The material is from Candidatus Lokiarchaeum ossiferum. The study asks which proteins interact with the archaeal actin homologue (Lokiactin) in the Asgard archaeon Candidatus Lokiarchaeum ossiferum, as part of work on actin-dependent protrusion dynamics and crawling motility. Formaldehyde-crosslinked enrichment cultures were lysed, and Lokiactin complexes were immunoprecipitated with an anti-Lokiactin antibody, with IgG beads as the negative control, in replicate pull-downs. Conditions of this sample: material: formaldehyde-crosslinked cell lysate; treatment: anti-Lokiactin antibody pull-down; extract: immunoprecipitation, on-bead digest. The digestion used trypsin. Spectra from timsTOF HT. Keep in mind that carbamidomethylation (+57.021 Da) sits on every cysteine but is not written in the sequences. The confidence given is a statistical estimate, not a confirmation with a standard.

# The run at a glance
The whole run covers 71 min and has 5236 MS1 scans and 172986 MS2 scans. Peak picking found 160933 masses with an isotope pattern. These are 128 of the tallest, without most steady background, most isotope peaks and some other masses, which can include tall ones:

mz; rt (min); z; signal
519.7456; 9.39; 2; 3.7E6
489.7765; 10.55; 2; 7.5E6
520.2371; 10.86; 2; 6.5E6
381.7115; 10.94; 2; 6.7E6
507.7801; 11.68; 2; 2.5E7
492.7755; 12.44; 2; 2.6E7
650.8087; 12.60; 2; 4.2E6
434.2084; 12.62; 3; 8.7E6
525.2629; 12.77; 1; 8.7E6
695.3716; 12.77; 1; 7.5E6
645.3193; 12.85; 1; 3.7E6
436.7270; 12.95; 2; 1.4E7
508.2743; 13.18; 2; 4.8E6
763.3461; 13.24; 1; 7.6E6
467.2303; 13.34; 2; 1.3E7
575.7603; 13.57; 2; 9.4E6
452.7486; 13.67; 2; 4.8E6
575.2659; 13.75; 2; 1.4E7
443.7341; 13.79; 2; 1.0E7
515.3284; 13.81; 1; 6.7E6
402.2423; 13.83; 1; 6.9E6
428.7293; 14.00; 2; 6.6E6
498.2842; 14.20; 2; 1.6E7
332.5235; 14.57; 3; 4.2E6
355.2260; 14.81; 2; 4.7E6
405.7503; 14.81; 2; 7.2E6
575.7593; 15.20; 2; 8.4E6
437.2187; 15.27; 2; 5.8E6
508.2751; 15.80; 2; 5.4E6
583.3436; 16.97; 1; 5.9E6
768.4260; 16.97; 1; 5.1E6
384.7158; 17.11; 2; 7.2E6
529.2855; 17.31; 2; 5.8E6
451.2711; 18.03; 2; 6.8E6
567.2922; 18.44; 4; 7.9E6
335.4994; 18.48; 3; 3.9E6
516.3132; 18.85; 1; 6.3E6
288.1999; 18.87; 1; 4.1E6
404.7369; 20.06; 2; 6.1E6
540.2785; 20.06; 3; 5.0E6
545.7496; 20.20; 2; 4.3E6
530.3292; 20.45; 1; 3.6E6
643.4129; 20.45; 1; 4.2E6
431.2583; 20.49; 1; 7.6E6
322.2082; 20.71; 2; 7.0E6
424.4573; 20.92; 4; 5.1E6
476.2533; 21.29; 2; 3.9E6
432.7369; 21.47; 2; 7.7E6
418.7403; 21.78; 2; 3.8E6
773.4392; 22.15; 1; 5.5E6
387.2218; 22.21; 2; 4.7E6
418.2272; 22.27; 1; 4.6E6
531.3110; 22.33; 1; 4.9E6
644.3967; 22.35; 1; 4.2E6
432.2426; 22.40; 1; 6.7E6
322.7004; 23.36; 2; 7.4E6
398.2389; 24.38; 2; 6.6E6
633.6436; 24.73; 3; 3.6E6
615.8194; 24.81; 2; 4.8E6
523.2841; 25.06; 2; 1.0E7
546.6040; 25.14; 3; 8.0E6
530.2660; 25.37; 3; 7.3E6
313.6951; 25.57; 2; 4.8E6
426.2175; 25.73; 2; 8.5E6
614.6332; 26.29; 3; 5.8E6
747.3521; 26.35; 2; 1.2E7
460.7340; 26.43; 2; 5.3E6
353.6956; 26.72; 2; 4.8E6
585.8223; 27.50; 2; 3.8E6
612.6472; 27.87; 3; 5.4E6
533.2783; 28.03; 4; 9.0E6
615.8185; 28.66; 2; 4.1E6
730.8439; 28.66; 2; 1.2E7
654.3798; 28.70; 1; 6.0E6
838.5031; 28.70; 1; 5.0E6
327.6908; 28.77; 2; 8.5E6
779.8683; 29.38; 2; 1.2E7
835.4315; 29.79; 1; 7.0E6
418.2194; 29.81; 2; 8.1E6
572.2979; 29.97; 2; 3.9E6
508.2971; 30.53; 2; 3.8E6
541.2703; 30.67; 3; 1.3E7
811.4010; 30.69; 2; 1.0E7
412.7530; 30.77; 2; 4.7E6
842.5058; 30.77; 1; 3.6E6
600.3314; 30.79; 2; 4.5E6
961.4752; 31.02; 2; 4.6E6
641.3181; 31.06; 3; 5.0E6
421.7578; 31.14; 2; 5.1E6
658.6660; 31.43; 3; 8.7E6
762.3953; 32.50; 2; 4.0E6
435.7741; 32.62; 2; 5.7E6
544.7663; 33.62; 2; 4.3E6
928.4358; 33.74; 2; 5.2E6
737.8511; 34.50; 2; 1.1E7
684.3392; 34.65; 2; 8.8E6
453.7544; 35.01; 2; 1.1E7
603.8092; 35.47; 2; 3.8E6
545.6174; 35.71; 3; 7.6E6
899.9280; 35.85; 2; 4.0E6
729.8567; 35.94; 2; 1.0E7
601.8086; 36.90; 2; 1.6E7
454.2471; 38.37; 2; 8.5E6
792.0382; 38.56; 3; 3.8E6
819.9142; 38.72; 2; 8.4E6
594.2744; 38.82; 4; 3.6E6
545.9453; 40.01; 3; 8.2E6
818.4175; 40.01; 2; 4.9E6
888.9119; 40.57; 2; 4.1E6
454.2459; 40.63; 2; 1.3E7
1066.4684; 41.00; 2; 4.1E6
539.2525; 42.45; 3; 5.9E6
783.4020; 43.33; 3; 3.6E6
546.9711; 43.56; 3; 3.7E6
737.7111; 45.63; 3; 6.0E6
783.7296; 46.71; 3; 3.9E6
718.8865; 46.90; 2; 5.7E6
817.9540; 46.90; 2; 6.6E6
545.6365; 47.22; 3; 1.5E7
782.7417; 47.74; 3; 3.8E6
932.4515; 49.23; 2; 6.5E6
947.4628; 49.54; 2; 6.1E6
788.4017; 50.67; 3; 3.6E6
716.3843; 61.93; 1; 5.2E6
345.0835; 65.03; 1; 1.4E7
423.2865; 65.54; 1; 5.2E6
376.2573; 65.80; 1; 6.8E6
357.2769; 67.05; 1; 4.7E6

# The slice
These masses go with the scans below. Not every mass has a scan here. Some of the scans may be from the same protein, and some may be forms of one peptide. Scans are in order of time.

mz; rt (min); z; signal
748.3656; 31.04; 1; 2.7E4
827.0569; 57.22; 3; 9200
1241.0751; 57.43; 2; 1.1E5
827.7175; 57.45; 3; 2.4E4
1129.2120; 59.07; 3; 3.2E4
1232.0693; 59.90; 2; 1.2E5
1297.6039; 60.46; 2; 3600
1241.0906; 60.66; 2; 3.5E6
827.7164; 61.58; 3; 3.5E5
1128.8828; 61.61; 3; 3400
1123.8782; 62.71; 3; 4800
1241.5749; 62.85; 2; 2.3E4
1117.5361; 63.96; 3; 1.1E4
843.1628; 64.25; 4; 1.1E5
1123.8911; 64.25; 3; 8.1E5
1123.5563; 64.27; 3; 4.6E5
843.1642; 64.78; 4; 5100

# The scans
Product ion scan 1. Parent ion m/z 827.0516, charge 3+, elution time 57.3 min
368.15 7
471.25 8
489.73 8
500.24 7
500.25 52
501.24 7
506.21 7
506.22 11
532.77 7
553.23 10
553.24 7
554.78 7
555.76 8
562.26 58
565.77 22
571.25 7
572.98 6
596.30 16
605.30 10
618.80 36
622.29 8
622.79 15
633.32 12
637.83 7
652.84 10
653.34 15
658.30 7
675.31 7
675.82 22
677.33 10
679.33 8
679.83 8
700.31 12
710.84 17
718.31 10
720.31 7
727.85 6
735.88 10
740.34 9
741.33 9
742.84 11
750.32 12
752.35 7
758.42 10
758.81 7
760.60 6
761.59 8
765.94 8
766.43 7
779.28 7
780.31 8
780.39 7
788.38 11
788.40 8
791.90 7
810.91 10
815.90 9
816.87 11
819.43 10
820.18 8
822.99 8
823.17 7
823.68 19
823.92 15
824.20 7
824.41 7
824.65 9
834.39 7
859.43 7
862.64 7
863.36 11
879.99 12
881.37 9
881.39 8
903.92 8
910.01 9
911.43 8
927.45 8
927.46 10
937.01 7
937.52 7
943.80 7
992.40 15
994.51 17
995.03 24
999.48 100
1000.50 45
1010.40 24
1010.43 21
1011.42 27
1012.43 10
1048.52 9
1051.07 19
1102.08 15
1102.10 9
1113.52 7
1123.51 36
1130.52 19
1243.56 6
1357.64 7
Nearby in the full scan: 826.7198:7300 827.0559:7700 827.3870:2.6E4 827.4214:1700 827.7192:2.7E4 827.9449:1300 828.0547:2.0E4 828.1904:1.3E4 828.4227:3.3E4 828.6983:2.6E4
Annotated peaks:
675.31 → y(5)
788.38 → y(6)
999.48 → y(8)
500.25 → y(8)^2
1243.56 → y(10)
571.25 → b(5)
718.31 → b(6)
881.37 → b(7)
1010.43 → b(8)
1123.51 → b(9)
368.15 → b(3)-H2O
553.24 → b(5)-H2O
700.31 → b(6)-H2O
863.36 → b(7)-H2O
992.40 → b(8)-H2O
Match: EQQNAFYEILN(-17.03)M(+15.99)PNLNEEQR 40%
Source protein: Immunoglobulin G-binding protein A (spa, P38507, Staphylococcus aureus), a common contaminant, if the peptide is right

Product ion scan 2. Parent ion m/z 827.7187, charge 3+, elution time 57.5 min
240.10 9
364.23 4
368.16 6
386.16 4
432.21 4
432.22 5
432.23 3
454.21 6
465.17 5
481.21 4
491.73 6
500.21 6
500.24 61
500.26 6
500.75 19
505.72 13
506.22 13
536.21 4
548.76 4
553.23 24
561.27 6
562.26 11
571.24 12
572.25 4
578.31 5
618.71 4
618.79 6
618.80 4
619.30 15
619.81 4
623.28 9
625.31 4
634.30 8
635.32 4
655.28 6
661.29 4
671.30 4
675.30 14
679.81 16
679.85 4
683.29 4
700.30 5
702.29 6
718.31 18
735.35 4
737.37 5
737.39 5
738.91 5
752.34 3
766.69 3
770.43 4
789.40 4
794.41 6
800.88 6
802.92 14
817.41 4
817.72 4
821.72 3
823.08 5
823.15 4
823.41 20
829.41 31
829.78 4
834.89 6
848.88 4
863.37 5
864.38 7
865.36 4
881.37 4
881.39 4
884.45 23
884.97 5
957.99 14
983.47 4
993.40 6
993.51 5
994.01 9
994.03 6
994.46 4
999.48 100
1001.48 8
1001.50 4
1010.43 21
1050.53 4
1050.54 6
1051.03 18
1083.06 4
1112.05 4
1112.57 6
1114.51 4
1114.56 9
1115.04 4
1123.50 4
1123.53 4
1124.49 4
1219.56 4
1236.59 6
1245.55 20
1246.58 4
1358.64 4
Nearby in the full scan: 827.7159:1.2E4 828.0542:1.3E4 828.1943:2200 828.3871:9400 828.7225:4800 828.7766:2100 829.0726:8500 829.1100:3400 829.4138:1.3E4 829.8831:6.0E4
Annotated peaks:
432.22 → y(3)
561.27 → y(4)
675.30 → y(5)
999.48 → y(8)
500.24 → y(8)^2
1245.55 → y(10)
623.28 → y(10)^2
1358.64 → y(11)
679.81 → y(11)^2
800.88 → y(13)^2
386.16 → b(3)
500.21 → b(4)
571.24 → b(5)
718.31 → b(6)
881.37 → b(7)
1010.43 → b(8)
1123.50 → b(9)
1236.59 → b(10)
491.73 → y(8)-NH3^2
671.30 → y(11)-NH3^2
240.10 → b(2)-H2O
368.16 → b(3)-H2O
553.23 → b(5)-H2O
700.30 → b(6)-H2O
863.37 → b(7)-H2O
993.40 → b(8)-NH3
1219.56 → b(10)-NH3
821.72 → prec-H2O^3
Match: EQQNAFYEILN(+0.98)MPNLNEEQR 90%
Source protein: Immunoglobulin G-binding protein A (spa, P38507, Staphylococcus aureus), a common contaminant

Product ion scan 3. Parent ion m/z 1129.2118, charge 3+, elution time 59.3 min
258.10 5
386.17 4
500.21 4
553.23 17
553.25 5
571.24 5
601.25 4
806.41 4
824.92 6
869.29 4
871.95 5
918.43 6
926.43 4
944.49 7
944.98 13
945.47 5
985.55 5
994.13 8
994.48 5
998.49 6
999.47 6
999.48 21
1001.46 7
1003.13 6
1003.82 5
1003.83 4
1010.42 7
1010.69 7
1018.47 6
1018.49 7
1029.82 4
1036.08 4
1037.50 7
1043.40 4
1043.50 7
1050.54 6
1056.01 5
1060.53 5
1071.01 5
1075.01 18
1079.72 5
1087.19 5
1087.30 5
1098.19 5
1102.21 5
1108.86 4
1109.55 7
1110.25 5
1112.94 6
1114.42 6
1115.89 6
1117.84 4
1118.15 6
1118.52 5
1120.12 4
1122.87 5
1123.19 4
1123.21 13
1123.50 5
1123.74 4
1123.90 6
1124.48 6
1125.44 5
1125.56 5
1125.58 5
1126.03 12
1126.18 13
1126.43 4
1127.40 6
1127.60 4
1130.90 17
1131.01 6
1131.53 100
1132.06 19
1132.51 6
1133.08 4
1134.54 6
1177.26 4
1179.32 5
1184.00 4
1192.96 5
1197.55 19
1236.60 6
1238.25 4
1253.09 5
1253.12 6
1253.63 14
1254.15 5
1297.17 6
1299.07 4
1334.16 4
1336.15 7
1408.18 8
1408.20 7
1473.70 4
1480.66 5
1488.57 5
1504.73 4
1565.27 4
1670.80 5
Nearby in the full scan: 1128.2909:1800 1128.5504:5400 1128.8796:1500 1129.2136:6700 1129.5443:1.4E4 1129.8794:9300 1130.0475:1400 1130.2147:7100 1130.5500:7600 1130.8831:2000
Annotated peaks:
944.98 → y(16)^2
1018.49 → y(17)^2
1132.06 → y(19)^2
1253.12 → y(21)^2
1408.18 → y(23)^2
1043.50 → y(26)^3
386.17 → b(3)
500.21 → b(4)
571.24 → b(5)
1010.42 → b(8)
1123.50 → b(9)
1236.60 → b(10)
553.23 → b(5)-H2O
1480.66 → b(12)-NH3
1123.21 → prec-H2O^3
1253.63 → y(21)^2 iso1
Match: EQQNAFYEILNM(+15.99)PN(+0.98)LNEEQRN(+0.98)GFIQSLK 15% / EQQNAFYEILNM(+15.99)PNLN(+0.98)EEQRN(+0.98)GFIQSLK 15% / EQQNAFYEILNM(+15.99)PNLNEEQRN(+0.98)GFIQ(+0.98)SLK 15% / EQQNAFYEILNM(+15.99)PNLNEEQ(+0.98)RN(+0.98)GFIQSLK 10%
The peaks do not settle the modification site.
Source protein: Immunoglobulin G-binding protein A (spa, P38507, Staphylococcus aureus), a common contaminant, if the peptide is right

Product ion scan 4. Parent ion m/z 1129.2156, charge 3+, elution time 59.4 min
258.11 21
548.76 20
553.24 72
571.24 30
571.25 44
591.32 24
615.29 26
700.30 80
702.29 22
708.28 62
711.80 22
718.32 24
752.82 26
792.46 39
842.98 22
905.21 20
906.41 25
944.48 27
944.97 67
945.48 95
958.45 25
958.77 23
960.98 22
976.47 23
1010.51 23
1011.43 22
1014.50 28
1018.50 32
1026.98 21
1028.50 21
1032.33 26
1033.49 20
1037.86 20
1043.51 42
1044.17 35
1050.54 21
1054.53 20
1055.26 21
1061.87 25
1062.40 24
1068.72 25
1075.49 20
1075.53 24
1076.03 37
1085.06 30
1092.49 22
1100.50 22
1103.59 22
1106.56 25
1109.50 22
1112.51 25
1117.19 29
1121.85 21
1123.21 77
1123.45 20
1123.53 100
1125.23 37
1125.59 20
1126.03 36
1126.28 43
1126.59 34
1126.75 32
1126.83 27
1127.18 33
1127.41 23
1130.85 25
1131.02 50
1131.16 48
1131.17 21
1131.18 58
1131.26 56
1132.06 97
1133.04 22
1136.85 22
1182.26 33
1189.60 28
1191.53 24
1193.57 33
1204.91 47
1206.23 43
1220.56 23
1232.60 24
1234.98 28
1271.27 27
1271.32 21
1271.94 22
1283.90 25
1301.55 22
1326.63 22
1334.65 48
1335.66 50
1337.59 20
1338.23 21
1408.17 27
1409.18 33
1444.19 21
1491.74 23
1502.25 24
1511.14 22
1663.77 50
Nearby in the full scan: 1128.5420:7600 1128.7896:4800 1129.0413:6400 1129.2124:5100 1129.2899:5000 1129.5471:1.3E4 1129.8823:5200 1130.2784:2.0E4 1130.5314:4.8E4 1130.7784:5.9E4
Annotated peaks:
792.46 → y(7)
944.97 → y(16)^2
1018.50 → y(17)^2
1075.53 → y(18)^2
1132.06 → y(19)^2
1334.65 → y(22)^2
1408.17 → y(23)^2
1043.51 → y(26)^3
258.11 → b(2)
571.25 → b(5)
718.32 → b(6)
1123.53 → b(9)
1491.74 → y(25)-H2O^2
553.24 → b(5)-H2O
700.30 → b(6)-H2O
1123.21 → prec-H2O^3
945.48 → y(16)^2 iso1
1076.03 → y(18)^2 iso1
Match: EQQNAFYEILNM(+15.99)PN(+0.98)LNEEQRN(+0.98)GFIQSLK 25% / EQQNAFYEILNM(+15.99)PNLN(+0.98)EEQRN(+0.98)GFIQSLK 20% / EQQNAFYEILNM(+15.99)PNLNEEQ(+0.98)RN(+0.98)GFIQSLK 15%
The peaks do not settle the modification site.
Source protein: Immunoglobulin G-binding protein A (spa, P38507, Staphylococcus aureus), a common contaminant, if the peptide is right

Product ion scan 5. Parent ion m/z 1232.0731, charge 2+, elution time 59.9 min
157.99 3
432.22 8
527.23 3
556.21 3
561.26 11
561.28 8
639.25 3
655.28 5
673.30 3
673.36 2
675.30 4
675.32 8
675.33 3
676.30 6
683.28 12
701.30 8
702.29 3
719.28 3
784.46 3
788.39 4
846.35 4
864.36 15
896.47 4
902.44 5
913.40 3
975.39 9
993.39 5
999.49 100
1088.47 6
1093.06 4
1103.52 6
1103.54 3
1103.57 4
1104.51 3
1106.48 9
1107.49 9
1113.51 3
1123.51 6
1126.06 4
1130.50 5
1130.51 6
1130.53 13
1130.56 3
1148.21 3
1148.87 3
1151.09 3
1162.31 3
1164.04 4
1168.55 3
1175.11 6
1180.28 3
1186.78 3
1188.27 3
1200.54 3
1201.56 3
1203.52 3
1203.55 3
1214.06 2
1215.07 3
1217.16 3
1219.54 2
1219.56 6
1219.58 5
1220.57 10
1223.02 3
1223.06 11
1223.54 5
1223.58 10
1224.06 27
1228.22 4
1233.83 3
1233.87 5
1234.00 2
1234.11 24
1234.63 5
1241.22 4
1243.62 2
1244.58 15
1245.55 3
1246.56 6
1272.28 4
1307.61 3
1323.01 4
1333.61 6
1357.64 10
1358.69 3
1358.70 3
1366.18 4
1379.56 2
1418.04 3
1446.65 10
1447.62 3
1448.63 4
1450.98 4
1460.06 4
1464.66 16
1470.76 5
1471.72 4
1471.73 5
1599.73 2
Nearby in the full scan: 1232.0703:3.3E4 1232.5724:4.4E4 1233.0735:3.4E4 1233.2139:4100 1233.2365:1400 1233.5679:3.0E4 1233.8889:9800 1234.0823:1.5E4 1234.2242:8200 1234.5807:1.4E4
Annotated peaks:
432.22 → y(3)
561.26 → y(4)
675.30 → y(5)
788.39 → y(6)
902.44 → y(7)
999.49 → y(8)
1130.53 → y(9)
1244.58 → y(10)
1357.64 → y(11)
1470.76 → y(12)
1103.52 → y(18)^2
701.30 → b(6)
864.36 → b(7)
993.39 → b(8)
1106.48 → b(9)
1219.56 → b(10)
1333.61 → b(11)
1464.66 → b(12)
1113.51 → y(9)-NH3
683.28 → b(6)-H2O
846.35 → b(7)-H2O
975.39 → b(8)-H2O
1088.47 → b(9)-H2O
1201.56 → b(10)-H2O
1446.65 → b(12)-H2O
1447.62 → b(12)-NH3
673.30 → a(6)
1223.06 → prec-H2O^2
1223.54 → prec-NH3^2
1107.49 → b(9) iso1
1448.63 → b(12)-NH3 iso1
Match: EQQN(-17.03)AFYEILNMPNLNEEQR 45% / EQQ(-17.03)NAFYEILNMPNLNEEQR 20% / EQ(-17.03)QNAFYEILNMPNLNEEQR 5%
The peaks do not settle the modification site.
Source protein: Immunoglobulin G-binding protein A (spa, P38507, Staphylococcus aureus), a common contaminant, if the peptide is right

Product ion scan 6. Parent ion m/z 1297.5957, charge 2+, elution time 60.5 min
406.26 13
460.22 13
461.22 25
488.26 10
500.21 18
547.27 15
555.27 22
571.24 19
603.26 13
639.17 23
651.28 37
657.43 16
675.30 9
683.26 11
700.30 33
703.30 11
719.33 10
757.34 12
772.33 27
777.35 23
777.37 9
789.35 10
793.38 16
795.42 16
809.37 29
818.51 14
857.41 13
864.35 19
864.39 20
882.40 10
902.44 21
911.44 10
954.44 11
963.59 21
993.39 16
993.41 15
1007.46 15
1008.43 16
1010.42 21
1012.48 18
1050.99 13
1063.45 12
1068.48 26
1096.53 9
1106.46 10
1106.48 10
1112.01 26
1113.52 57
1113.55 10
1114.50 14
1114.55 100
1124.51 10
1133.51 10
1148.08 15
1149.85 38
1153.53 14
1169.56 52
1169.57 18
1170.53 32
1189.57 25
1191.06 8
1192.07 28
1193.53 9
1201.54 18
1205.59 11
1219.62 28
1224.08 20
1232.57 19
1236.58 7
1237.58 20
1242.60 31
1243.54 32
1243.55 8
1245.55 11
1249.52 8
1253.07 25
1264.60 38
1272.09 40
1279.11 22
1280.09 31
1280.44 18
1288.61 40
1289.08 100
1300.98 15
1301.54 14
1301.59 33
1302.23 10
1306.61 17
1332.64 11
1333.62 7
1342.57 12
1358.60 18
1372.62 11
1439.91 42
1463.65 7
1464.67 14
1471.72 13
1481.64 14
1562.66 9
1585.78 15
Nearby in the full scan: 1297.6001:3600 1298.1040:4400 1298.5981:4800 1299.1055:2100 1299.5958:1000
Compared with scan 2, the neutral mass is about 113.04 Da heavier. Recurring here: that scan's b(4), b(5), b(8) and b(10). Moved by the same mass, divided by the ion's charge: scan 2's y(10) to 1358.60 (y(11) here), y(13)^2 to 857.41 (y(14)^2 here).
Annotated peaks:
675.30 → y(5)
789.35 → y(6)
902.44 → y(7)
1113.52 → y(9)
1358.60 → y(11)
1471.72 → y(12)
857.41 → y(14)^2
1012.48 → y(16)^2
500.21 → b(4)
571.24 → b(5)
1010.42 → b(8)
1236.58 → b(10)
772.33 → y(6)-NH3
1224.08 → y(20)-H2O^2
700.30 → b(6)-H2O
864.35 → b(7)-NH3
993.39 → b(8)-NH3
1106.48 → b(9)-NH3
1332.64 → b(11)-H2O
1333.62 → b(11)-NH3
1463.65 → b(12)-H2O
1464.67 → b(12)-NH3
1288.61 → prec-H2O^2
1289.08 → prec-NH3^2
Match: EQQNAFYEILNMPNLNEEQRN 99%
Source protein: Immunoglobulin G-binding protein A (spa, P38507, Staphylococcus aureus), a common contaminant

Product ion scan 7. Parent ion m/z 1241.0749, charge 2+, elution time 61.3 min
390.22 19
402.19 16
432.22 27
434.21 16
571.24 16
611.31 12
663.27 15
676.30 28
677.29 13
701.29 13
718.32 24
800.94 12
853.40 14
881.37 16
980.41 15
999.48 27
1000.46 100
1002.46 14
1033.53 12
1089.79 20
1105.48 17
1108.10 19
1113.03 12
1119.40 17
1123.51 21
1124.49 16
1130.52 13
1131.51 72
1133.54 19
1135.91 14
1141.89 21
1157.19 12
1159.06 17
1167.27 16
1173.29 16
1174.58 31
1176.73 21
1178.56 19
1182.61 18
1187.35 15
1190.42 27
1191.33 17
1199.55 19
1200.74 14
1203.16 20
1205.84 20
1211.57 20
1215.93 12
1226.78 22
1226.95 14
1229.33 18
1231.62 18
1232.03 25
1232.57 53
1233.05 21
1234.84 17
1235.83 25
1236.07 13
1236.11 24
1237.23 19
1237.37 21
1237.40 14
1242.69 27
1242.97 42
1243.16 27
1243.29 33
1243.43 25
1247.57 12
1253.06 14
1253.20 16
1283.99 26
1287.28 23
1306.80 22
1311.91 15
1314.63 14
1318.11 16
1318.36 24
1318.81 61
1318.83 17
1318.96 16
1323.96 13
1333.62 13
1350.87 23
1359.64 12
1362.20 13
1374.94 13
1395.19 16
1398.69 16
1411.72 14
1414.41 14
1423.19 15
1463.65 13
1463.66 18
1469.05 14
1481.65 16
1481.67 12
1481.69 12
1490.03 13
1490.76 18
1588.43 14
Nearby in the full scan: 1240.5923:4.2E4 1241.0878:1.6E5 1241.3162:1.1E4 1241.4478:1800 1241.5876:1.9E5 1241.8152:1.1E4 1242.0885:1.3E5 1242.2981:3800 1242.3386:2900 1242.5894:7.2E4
Annotated peaks:
432.22 → y(3)
676.30 → y(5)
1000.46 → y(8)
1131.51 → y(9)
571.24 → b(5)
718.32 → b(6)
881.37 → b(7)
1123.51 → b(9)
1481.67 → b(12)
701.29 → b(6)-NH3
1105.48 → b(9)-H2O
1333.62 → b(11)-NH3
1463.66 → b(12)-H2O
1232.57 → prec-NH3^2
Match: EQQNAFYEILNMPNLN(+0.98)EEQR 40% / EQQNAFYEILNMPNLNEEQ(+0.98)R 5%
The peaks do not settle the modification site.
Source protein: Immunoglobulin G-binding protein A (spa, P38507, Staphylococcus aureus), a common contaminant, if the peptide is right

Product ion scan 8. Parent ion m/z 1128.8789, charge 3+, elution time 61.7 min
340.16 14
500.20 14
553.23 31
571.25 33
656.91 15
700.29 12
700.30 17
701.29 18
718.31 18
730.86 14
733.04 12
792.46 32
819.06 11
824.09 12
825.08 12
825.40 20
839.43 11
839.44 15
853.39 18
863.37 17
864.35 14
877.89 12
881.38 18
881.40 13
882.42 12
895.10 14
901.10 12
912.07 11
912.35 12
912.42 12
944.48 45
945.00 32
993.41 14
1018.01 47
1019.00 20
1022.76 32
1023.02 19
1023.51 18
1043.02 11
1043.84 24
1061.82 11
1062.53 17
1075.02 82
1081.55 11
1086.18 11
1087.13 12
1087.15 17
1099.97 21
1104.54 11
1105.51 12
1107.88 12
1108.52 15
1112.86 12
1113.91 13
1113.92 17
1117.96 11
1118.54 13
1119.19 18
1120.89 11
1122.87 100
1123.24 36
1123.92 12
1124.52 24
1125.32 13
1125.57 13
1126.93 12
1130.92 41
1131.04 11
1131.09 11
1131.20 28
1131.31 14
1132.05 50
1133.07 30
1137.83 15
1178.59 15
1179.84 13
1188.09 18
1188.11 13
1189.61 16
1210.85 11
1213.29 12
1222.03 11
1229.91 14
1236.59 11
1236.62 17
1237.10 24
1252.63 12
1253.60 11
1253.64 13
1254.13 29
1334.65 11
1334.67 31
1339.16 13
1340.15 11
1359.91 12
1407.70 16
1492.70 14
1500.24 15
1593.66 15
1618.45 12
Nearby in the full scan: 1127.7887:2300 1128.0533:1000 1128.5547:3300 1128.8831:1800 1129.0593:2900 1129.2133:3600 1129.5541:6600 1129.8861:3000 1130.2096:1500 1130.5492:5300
Against scan 2, the neutral mass is about 903.48 Da heavier. The peaks in common include that scan's b(4), b(5), b(6), b(7) and b(10). Shifted by that mass, divided by the ion's charge: that scan's y(10)^2 to 1075.02 (y(18)^2 here), y(13)^2 to 1252.63 (y(21)^2 here).
Annotated peaks:
792.46 → y(7)
944.48 → y(16)^2
1018.01 → y(17)^2
1075.02 → y(18)^2
1188.11 → y(20)^2
1252.63 → y(21)^2
1407.70 → y(23)^2
1500.24 → y(25)^2
500.20 → b(4)
571.25 → b(5)
718.31 → b(6)
881.38 → b(7)
1236.59 → b(10)
553.23 → b(5)-H2O
700.30 → b(6)-H2O
701.29 → b(6)-NH3
863.37 → b(7)-H2O
864.35 → b(7)-NH3
993.41 → b(8)-NH3
1105.51 → b(9)-H2O
853.39 → a(7)
1122.87 → prec-H2O^3
Match: EQQNAFYEILNM(+15.99)PNLNEEQRN(+0.98)GFIQSLK 65% / EQQNAFYEILNM(+15.99)PN(+0.98)LNEEQRNGFIQSLK 10% / EQQNAFYEILNM(+15.99)PNLN(+0.98)EEQRNGFIQSLK 5% / EQQNAFYEILNM(+15.99)PNLNEEQ(+0.98)RNGFIQSLK 5%
The peaks do not settle the modification site.
Source protein: Immunoglobulin G-binding protein A (spa, P38507, Staphylococcus aureus), a common contaminant

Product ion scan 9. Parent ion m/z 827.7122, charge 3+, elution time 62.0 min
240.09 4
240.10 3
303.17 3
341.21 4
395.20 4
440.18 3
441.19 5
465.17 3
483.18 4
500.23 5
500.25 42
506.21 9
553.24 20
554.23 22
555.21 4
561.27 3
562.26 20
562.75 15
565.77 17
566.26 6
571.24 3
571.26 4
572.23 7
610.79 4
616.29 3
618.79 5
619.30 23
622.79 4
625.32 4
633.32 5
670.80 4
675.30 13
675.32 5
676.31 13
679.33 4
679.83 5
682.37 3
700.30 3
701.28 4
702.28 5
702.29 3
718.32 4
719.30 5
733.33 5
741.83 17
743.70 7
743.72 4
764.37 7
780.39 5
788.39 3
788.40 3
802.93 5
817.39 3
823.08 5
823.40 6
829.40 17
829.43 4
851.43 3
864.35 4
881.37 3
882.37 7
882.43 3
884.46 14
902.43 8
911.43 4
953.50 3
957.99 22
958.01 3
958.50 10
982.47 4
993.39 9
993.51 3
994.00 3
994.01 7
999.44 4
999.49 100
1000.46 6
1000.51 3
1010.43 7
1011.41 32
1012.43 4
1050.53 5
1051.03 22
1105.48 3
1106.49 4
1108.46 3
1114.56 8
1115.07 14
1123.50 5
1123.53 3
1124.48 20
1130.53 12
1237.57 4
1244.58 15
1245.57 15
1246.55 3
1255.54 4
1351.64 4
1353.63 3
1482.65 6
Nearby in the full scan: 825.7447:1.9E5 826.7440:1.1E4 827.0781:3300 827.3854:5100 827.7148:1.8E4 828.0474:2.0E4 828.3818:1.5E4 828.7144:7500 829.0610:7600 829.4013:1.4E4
Same precursor as scan 2, but 4 min later. A modification may sit on another residue here, which would move the fragments between the two sites. Shared peaks include that scan's y(4), y(5), y(8) and y(8)^2.
Annotated peaks:
561.27 → y(4)
675.30 → y(5)
788.39 → y(6)
902.43 → y(7)
999.49 → y(8)
500.25 → y(8)^2
1130.53 → y(9)
565.77 → y(9)^2
1244.58 → y(10)
622.79 → y(10)^2
679.33 → y(11)^2
572.23 → b(5)
719.30 → b(6)
882.37 → b(7)
1011.41 → b(8)
1124.48 → b(9)
1237.57 → b(10)
1351.64 → b(11)
1482.65 → b(12)
982.47 → y(8)-NH3
670.80 → y(11)-NH3^2
240.10 → b(2)-H2O
483.18 → b(4)-H2O
554.23 → b(5)-H2O
555.21 → b(5)-NH3
701.28 → b(6)-H2O
702.28 → b(6)-NH3
864.35 → b(7)-H2O
993.39 → b(8)-H2O
1106.49 → b(9)-H2O
1245.57 → y(10) iso1
Match: EQQ(+0.98)NAFYEILNMPNLNEEQR 50% / EQQN(+0.98)AFYEILNMPNLNEEQR 35% / EQ(+0.98)QNAFYEILNMPNLNEEQR 10%
The peaks do not settle the modification site.
Source protein: Immunoglobulin G-binding protein A (spa, P38507, Staphylococcus aureus), a common contaminant

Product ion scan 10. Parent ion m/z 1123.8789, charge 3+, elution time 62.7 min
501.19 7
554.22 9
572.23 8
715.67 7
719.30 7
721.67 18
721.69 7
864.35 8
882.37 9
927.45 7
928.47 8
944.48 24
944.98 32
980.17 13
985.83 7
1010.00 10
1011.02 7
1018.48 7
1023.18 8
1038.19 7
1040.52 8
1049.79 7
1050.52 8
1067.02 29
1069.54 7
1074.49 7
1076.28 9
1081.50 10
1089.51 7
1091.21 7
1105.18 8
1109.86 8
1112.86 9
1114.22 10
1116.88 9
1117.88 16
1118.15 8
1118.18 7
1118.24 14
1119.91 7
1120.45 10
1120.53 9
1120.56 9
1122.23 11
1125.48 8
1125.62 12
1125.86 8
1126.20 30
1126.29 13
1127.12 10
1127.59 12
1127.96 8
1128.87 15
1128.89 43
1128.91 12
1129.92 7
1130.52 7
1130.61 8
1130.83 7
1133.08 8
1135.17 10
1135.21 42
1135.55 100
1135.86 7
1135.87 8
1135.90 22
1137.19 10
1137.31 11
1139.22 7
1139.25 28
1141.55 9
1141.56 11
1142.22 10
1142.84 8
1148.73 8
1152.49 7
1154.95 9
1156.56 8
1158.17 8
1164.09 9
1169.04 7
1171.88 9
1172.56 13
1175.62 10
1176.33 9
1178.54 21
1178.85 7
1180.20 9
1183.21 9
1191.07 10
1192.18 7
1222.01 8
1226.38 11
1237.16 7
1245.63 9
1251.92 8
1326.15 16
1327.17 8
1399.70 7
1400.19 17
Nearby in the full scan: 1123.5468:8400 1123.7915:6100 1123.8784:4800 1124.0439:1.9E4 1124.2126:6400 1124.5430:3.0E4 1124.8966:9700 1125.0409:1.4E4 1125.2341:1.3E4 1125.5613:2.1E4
Annotated peaks:
944.48 → y(16)^2
1010.00 → y(17)^2
1067.02 → y(18)^2
1326.15 → y(22)^2
1399.70 → y(23)^2
501.19 → b(4)
572.23 → b(5)
719.30 → b(6)
882.37 → b(7)
554.22 → b(5)-H2O
864.35 → b(7)-H2O
1117.88 → prec-H2O^3
1118.18 → prec-NH3^3
944.98 → y(16)^2 iso1
1400.19 → y(23)^2 iso1
Match: EQQN(+0.98)AFYEILNMPNLNEEQRN(+0.98)GFIQSLK 25% / EQQ(+0.98)NAFYEILNMPNLNEEQRN(+0.98)GFIQSLK 15% / EQ(+0.98)QNAFYEILNMPNLNEEQRN(+0.98)GFIQSLK 15%
The peaks do not settle the modification site.
Source protein: Immunoglobulin G-binding protein A (spa, P38507, Staphylococcus aureus), a common contaminant, if the peptide is right

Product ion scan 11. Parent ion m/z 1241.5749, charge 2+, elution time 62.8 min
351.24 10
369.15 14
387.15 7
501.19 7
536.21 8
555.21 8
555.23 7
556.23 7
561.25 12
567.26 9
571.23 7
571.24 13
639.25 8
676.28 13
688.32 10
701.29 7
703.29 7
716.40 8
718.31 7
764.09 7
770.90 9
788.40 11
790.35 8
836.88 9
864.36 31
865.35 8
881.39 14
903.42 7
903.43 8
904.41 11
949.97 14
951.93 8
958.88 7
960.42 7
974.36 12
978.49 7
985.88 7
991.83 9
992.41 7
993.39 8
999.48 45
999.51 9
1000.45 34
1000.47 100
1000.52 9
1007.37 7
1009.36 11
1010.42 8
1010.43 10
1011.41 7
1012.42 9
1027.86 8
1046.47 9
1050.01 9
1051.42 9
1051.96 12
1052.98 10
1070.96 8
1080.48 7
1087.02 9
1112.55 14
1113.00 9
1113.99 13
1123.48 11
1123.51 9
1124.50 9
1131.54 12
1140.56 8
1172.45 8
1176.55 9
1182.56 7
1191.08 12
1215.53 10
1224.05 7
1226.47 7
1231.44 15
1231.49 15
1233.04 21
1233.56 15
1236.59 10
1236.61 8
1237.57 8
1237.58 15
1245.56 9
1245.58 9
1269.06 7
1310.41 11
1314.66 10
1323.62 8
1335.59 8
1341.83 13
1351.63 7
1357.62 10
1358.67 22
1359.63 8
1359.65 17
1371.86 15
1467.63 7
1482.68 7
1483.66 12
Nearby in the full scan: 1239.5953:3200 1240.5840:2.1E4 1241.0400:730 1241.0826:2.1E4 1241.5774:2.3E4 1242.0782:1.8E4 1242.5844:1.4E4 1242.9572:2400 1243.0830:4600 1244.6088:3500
Annotated peaks:
561.25 → y(4)
676.28 → y(5)
903.42 → y(7)
1000.47 → y(8)
1245.56 → y(10)
387.15 → b(3)
501.19 → b(4)
1011.41 → b(8)
1124.50 → b(9)
1237.57 → b(10)
1351.63 → b(11)
1482.68 → b(12)
555.21 → b(5)-NH3
701.29 → b(6)-H2O
864.36 → b(7)-H2O
865.35 → b(7)-NH3
993.39 → b(8)-H2O
1323.62 → a(11)
1233.04 → prec-NH3^2
Match: EQ(+0.98)QNAFYEILNMPNLN(+0.98)EEQR 15% / EQ(+0.98)QNAFYEILNMPNLNEEQ(+0.98)R 15% / EQQ(+0.98)NAFYEILNMPNLN(+0.98)EEQR 15% / EQQ(+0.98)NAFYEILNMPNLNEEQ(+0.98)R 10%
The peaks do not settle the modification site.
Source protein: Immunoglobulin G-binding protein A (spa, P38507, Staphylococcus aureus), a common contaminant, if the peptide is right

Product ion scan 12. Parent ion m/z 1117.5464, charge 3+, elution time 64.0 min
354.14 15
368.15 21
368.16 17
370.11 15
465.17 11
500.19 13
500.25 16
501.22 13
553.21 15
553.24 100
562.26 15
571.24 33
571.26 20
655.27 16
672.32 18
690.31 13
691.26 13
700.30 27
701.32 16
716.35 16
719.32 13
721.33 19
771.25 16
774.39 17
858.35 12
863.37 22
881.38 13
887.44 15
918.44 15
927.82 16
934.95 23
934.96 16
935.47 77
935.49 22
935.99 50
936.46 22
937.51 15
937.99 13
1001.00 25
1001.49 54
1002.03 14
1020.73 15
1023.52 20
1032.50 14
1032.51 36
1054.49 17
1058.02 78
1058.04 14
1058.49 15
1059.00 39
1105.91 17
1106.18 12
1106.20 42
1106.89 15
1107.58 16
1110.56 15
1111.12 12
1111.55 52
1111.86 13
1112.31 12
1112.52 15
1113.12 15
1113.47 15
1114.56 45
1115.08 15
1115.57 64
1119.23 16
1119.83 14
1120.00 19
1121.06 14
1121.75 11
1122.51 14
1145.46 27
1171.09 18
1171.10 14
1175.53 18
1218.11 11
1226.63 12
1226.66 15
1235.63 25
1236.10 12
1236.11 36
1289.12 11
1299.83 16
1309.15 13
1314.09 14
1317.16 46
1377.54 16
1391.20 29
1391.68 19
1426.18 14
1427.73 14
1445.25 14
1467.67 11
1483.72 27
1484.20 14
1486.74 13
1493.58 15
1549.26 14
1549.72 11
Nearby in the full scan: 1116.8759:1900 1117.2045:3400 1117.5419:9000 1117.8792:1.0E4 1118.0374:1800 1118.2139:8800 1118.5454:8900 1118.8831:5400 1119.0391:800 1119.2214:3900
Annotated peaks:
716.35 → y(12)^2
935.47 → y(16)^2
1001.00 → y(17)^2
1058.02 → y(18)^2
1114.56 → y(19)^2
1171.10 → y(20)^2
1235.63 → y(21)^2
1317.16 → y(22)^2
571.24 → b(5)
881.38 → b(7)
1226.63 → y(21)-H2O^2
368.16 → b(3)-H2O
553.24 → b(5)-H2O
700.30 → b(6)-H2O
863.37 → b(7)-H2O
1111.55 → prec-H2O^3
1111.86 → prec-NH3^3
Match: EQQNAFYEILNMPNLNEEQRN(-17.03)GFIQSLK 10% / EQQNAFYEILNMPN(-17.03)LNEEQRNGFIQSLK 5% / EQQNAFYEILNMPNLN(-17.03)EEQRNGFIQSLK 5% / EQQNAFYEILNMPNLNEEQRNGFIQ(-17.03)SLK 5%
The peaks do not settle the modification site.
Source protein: Immunoglobulin G-binding protein A (spa, P38507, Staphylococcus aureus), a common contaminant, if the peptide is right

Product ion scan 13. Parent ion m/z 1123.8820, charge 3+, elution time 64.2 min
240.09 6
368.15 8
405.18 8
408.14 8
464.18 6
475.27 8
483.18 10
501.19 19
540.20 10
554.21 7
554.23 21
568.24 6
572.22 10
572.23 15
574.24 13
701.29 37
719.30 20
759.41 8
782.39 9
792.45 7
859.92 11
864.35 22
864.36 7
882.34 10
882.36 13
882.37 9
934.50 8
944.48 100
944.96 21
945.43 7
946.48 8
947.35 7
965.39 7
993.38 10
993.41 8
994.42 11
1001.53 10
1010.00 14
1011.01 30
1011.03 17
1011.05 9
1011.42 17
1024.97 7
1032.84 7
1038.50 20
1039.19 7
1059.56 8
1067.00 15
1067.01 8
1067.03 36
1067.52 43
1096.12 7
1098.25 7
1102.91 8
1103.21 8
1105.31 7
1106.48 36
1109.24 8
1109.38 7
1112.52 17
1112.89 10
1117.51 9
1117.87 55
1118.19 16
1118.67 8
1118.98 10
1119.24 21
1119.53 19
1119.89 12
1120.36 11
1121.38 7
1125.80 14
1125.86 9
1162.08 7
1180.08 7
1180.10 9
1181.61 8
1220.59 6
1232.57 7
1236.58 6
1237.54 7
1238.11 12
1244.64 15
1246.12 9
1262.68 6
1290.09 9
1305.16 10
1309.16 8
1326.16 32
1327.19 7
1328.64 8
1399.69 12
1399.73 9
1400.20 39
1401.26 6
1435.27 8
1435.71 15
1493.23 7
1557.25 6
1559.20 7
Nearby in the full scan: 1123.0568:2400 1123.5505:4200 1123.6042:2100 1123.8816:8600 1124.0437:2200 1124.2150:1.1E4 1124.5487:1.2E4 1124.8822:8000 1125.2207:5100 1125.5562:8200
Annotated peaks:
792.45 → y(7)
782.39 → y(13)^2
944.48 → y(16)^2
1010.00 → y(17)^2
1067.01 → y(18)^2
1180.10 → y(20)^2
1244.64 → y(21)^2
1326.16 → y(22)^2
1399.69 → y(23)^2
501.19 → b(4)
572.23 → b(5)
719.30 → b(6)
882.36 → b(7)
1011.42 → b(8)
368.15 → b(3)-H2O
483.18 → b(4)-H2O
554.23 → b(5)-H2O
701.29 → b(6)-H2O
864.35 → b(7)-H2O
993.38 → b(8)-H2O
1106.48 → b(9)-H2O
1117.87 → prec-H2O^3
1118.19 → prec-NH3^3
Match: EQQN(+0.98)AFYEILNMPNLNEEQRN(+0.98)GFIQSLK 60% / EQQN(+0.98)AFYEILNMPNLNEEQ(+0.98)RNGFIQSLK 5% / EQQN(+0.98)AFYEILNMPNLN(+0.98)EEQRNGFIQSLK 5%
The peaks do not settle the modification site.
Source protein: Immunoglobulin G-binding protein A (spa, P38507, Staphylococcus aureus), a common contaminant, if the peptide is right

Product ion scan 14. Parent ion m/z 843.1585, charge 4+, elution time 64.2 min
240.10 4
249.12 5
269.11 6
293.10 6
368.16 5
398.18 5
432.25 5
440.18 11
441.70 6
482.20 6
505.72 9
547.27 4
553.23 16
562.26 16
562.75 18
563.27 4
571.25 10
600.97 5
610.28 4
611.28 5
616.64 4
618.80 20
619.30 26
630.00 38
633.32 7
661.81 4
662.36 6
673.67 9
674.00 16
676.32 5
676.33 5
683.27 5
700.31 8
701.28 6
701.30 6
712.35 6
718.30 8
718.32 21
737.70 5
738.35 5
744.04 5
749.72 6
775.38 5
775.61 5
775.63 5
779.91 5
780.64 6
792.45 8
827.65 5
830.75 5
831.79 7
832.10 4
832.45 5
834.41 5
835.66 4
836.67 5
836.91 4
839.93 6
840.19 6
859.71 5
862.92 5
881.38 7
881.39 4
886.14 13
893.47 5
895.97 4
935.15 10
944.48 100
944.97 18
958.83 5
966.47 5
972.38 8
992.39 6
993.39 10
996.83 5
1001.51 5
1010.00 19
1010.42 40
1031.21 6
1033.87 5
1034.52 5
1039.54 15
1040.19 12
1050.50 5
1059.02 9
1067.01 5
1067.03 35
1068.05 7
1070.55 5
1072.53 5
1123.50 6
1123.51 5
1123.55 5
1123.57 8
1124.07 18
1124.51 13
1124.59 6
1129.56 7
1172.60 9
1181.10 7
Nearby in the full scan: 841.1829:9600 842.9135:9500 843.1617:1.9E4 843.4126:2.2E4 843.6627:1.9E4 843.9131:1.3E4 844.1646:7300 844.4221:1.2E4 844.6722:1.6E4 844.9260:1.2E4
Annotated peaks:
792.45 → y(7)
895.97 → y(15)^2
944.48 → y(16)^2
630.00 → y(16)^3
1010.00 → y(17)^2
673.67 → y(17)^3
1124.07 → y(19)^2
749.72 → y(19)^3
571.25 → b(5)
718.32 → b(6)
881.38 → b(7)
1010.42 → b(8)
1123.51 → b(9)
1059.02 → y(18)-NH3^2
240.10 → b(2)-H2O
368.16 → b(3)-H2O
482.20 → b(4)-H2O
553.23 → b(5)-H2O
700.31 → b(6)-H2O
701.28 → b(6)-NH3
992.39 → b(8)-H2O
993.39 → b(8)-NH3
440.18 → int FYE
674.00 → y(17)^3 iso1
Match: EQQNAFYEILN(+0.98)MPNLNEEQRN(+0.98)GFIQSLK 40% / EQQNAFYEILNMPNLNEEQ(+0.98)RNGFIQSLK via the M+1 peak 30% / EQQNAFYEILN(+0.98)MPNLN(+0.98)EEQRNGFIQSLK 5% / EQQNAFYEILN(+0.98)MPN(+0.98)LNEEQRNGFIQSLK 5%
Source protein: Immunoglobulin G-binding protein A (spa, P38507, Staphylococcus aureus), a common contaminant, if the peptide is right

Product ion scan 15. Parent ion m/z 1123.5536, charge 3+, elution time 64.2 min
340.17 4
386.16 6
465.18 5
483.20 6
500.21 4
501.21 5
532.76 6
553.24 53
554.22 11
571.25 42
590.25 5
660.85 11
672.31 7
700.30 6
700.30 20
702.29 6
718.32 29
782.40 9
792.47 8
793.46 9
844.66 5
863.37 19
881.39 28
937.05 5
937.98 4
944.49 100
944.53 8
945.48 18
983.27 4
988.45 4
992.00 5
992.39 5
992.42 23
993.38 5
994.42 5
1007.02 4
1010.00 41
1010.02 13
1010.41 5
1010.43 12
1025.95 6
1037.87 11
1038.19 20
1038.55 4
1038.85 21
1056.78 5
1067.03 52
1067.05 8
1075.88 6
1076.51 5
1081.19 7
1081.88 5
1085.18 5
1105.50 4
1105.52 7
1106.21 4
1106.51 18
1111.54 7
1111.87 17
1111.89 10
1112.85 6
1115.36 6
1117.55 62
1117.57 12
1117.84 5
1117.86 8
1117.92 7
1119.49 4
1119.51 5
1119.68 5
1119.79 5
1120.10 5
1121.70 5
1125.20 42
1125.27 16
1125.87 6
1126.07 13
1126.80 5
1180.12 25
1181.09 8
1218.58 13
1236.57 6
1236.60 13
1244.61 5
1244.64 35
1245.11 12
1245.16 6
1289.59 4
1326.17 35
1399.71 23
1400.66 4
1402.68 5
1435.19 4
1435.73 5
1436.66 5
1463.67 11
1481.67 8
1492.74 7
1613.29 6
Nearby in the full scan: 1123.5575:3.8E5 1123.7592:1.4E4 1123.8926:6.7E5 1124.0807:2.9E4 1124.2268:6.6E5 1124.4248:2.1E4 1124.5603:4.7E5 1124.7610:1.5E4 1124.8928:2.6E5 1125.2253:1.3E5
Relative to scan 2, this peptide measures about 887.50 Da heavier. The peaks in common include scan 2's b(3), b(4), b(5), b(6), b(7), b(8) and b(10). Shifted by that mass, divided by the ion's charge: that scan's y(10)^2 to 1067.03 (y(18)^2 here), y(13)^2 to 1244.64 (y(21)^2 here).
Annotated peaks:
792.47 → y(7)
660.85 → y(11)^2
782.40 → y(13)^2
944.49 → y(16)^2
1010.00 → y(17)^2
1067.03 → y(18)^2
1180.12 → y(20)^2
1244.64 → y(21)^2
1326.17 → y(22)^2
1399.71 → y(23)^2
1435.19 → y(24)^2
386.16 → b(3)
500.21 → b(4)
571.25 → b(5)
718.32 → b(6)
881.39 → b(7)
1010.43 → b(8)
1236.60 → b(10)
1481.67 → b(12)
553.24 → b(5)-H2O
554.22 → b(5)-NH3
700.30 → b(6)-H2O
863.37 → b(7)-H2O
992.42 → b(8)-H2O
993.38 → b(8)-NH3
1105.50 → b(9)-H2O
1106.51 → b(9)-NH3
1218.58 → b(10)-H2O
1463.67 → b(12)-H2O
1117.55 → prec-H2O^3
1117.86 → prec-NH3^3
Match: EQQNAFYEILNMPNLNEEQRN(+0.98)GFIQSLK 75% / EQQNAFYEILNMPNLNEEQ(+0.98)RNGFIQSLK 10%
The peaks do not settle the modification site.
Source protein: Immunoglobulin G-binding protein A (spa, P38507, Staphylococcus aureus), a common contaminant

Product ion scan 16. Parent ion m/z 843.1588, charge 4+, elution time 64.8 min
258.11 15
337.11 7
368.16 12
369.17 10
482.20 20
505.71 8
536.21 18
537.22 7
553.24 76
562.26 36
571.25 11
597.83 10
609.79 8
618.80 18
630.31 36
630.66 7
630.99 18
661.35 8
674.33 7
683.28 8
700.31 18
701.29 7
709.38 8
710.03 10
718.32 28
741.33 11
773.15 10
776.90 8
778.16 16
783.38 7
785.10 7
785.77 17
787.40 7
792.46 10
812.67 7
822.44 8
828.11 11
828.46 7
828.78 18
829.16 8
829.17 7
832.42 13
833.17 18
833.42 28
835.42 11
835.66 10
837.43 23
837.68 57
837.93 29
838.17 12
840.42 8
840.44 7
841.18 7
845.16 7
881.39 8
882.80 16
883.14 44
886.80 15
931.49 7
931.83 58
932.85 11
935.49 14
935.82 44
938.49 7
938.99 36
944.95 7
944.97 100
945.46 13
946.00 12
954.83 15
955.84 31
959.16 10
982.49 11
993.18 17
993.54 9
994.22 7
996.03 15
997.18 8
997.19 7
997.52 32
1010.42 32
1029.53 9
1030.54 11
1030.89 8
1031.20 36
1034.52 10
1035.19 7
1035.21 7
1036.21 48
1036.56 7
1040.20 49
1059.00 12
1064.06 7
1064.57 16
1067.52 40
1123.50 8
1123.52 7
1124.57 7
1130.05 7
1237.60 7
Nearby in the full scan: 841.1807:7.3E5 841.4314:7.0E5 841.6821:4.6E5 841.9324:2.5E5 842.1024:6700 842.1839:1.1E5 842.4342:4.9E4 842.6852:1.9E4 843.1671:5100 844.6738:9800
Annotated peaks:
792.46 → y(7)
661.35 → y(11)^2
944.97 → y(16)^2
630.31 → y(16)^3
1067.52 → y(18)^2
787.40 → y(20)^3
258.11 → b(2)
571.25 → b(5)
718.32 → b(6)
881.39 → b(7)
1010.42 → b(8)
1123.50 → b(9)
1059.00 → y(18)-NH3^2
368.16 → b(3)-H2O
482.20 → b(4)-H2O
553.24 → b(5)-H2O
700.31 → b(6)-H2O
701.29 → b(6)-NH3
Match: EQQNAFYEILNMPNLNEEQ(+0.98)RN(+0.98)GFIQSLK 30% / EQQNAFYEILNMPNLNEEQRN(+0.98)GFIQ(+0.98)SLK 25% / EQQNAFYEILNMPN(+0.98)LNEEQRN(+0.98)GFIQSLK 10% / EQQNAFYEILNMPNLN(+0.98)EEQRN(+0.98)GFIQSLK 10%
The peaks do not settle the modification site.
Source protein: Immunoglobulin G-binding protein A (spa, P38507, Staphylococcus aureus), a common contaminant, if the peptide is right

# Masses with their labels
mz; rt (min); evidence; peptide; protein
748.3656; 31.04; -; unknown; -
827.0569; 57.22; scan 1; EQQNAFYEILN(-17.03)M(+15.99)PNLNEEQR (only a guess); spa of Staphylococcus aureus, a contaminant, if the peptide is right
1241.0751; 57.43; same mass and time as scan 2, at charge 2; EQQNAFYEILN(+0.98)MPNLNEEQR; spa of Staphylococcus aureus, a contaminant
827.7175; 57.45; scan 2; EQQNAFYEILN(+0.98)MPNLNEEQR; spa of Staphylococcus aureus, a contaminant
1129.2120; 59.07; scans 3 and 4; EQQNAFYEILNM(+15.99)PN(+0.98)LNEEQRN(+0.98)GFIQSLK (only a guess); spa of Staphylococcus aureus, a contaminant, if the peptide is right
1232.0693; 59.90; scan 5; EQQN(-17.03)AFYEILNMPNLNEEQR (only a guess); spa of Staphylococcus aureus, a contaminant, if the peptide is right
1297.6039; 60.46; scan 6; EQQNAFYEILNMPNLNEEQRN; spa of Staphylococcus aureus, a contaminant
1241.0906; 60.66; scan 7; EQQNAFYEILNMPNLN(+0.98)EEQR (only a guess); spa of Staphylococcus aureus, a contaminant, if the peptide is right
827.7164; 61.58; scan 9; EQQ(+0.98)NAFYEILNMPNLNEEQR (site uncertain); spa of Staphylococcus aureus, a contaminant
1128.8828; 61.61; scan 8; EQQNAFYEILNM(+15.99)PNLNEEQRN(+0.98)GFIQSLK (site uncertain); spa of Staphylococcus aureus, a contaminant
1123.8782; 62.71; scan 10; EQQN(+0.98)AFYEILNMPNLNEEQRN(+0.98)GFIQSLK (only a guess); spa of Staphylococcus aureus, a contaminant, if the peptide is right
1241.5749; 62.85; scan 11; EQ(+0.98)QNAFYEILNMPNLN(+0.98)EEQR (only a guess); spa of Staphylococcus aureus, a contaminant, if the peptide is right
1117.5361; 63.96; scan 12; EQQNAFYEILNMPNLNEEQRN(-17.03)GFIQSLK (only a guess); spa of Staphylococcus aureus, a contaminant, if the peptide is right
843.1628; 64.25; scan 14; EQQNAFYEILN(+0.98)MPNLNEEQRN(+0.98)GFIQSLK (only a guess); spa of Staphylococcus aureus, a contaminant, if the peptide is right
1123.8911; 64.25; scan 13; EQQN(+0.98)AFYEILNMPNLNEEQRN(+0.98)GFIQSLK (uncertain); spa of Staphylococcus aureus, a contaminant, if the peptide is right
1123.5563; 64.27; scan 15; EQQNAFYEILNMPNLNEEQRN(+0.98)GFIQSLK (site uncertain); spa of Staphylococcus aureus, a contaminant
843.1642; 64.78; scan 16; EQQNAFYEILNMPNLNEEQ(+0.98)RN(+0.98)GFIQSLK (only a guess); spa of Staphylococcus aureus, a contaminant, if the peptide is right

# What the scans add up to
- Scans 2, 6, 8, 9 and 15: 3 peptides of Immunoglobulin G-binding protein A (spa, P38507, Staphylococcus aureus), a common contaminant. These scans cover residues 161-188 of its 508 residues. Scans 1, 3, 4, 5, 7, 10, 11, 12, 13, 14 and 16 may belong here too.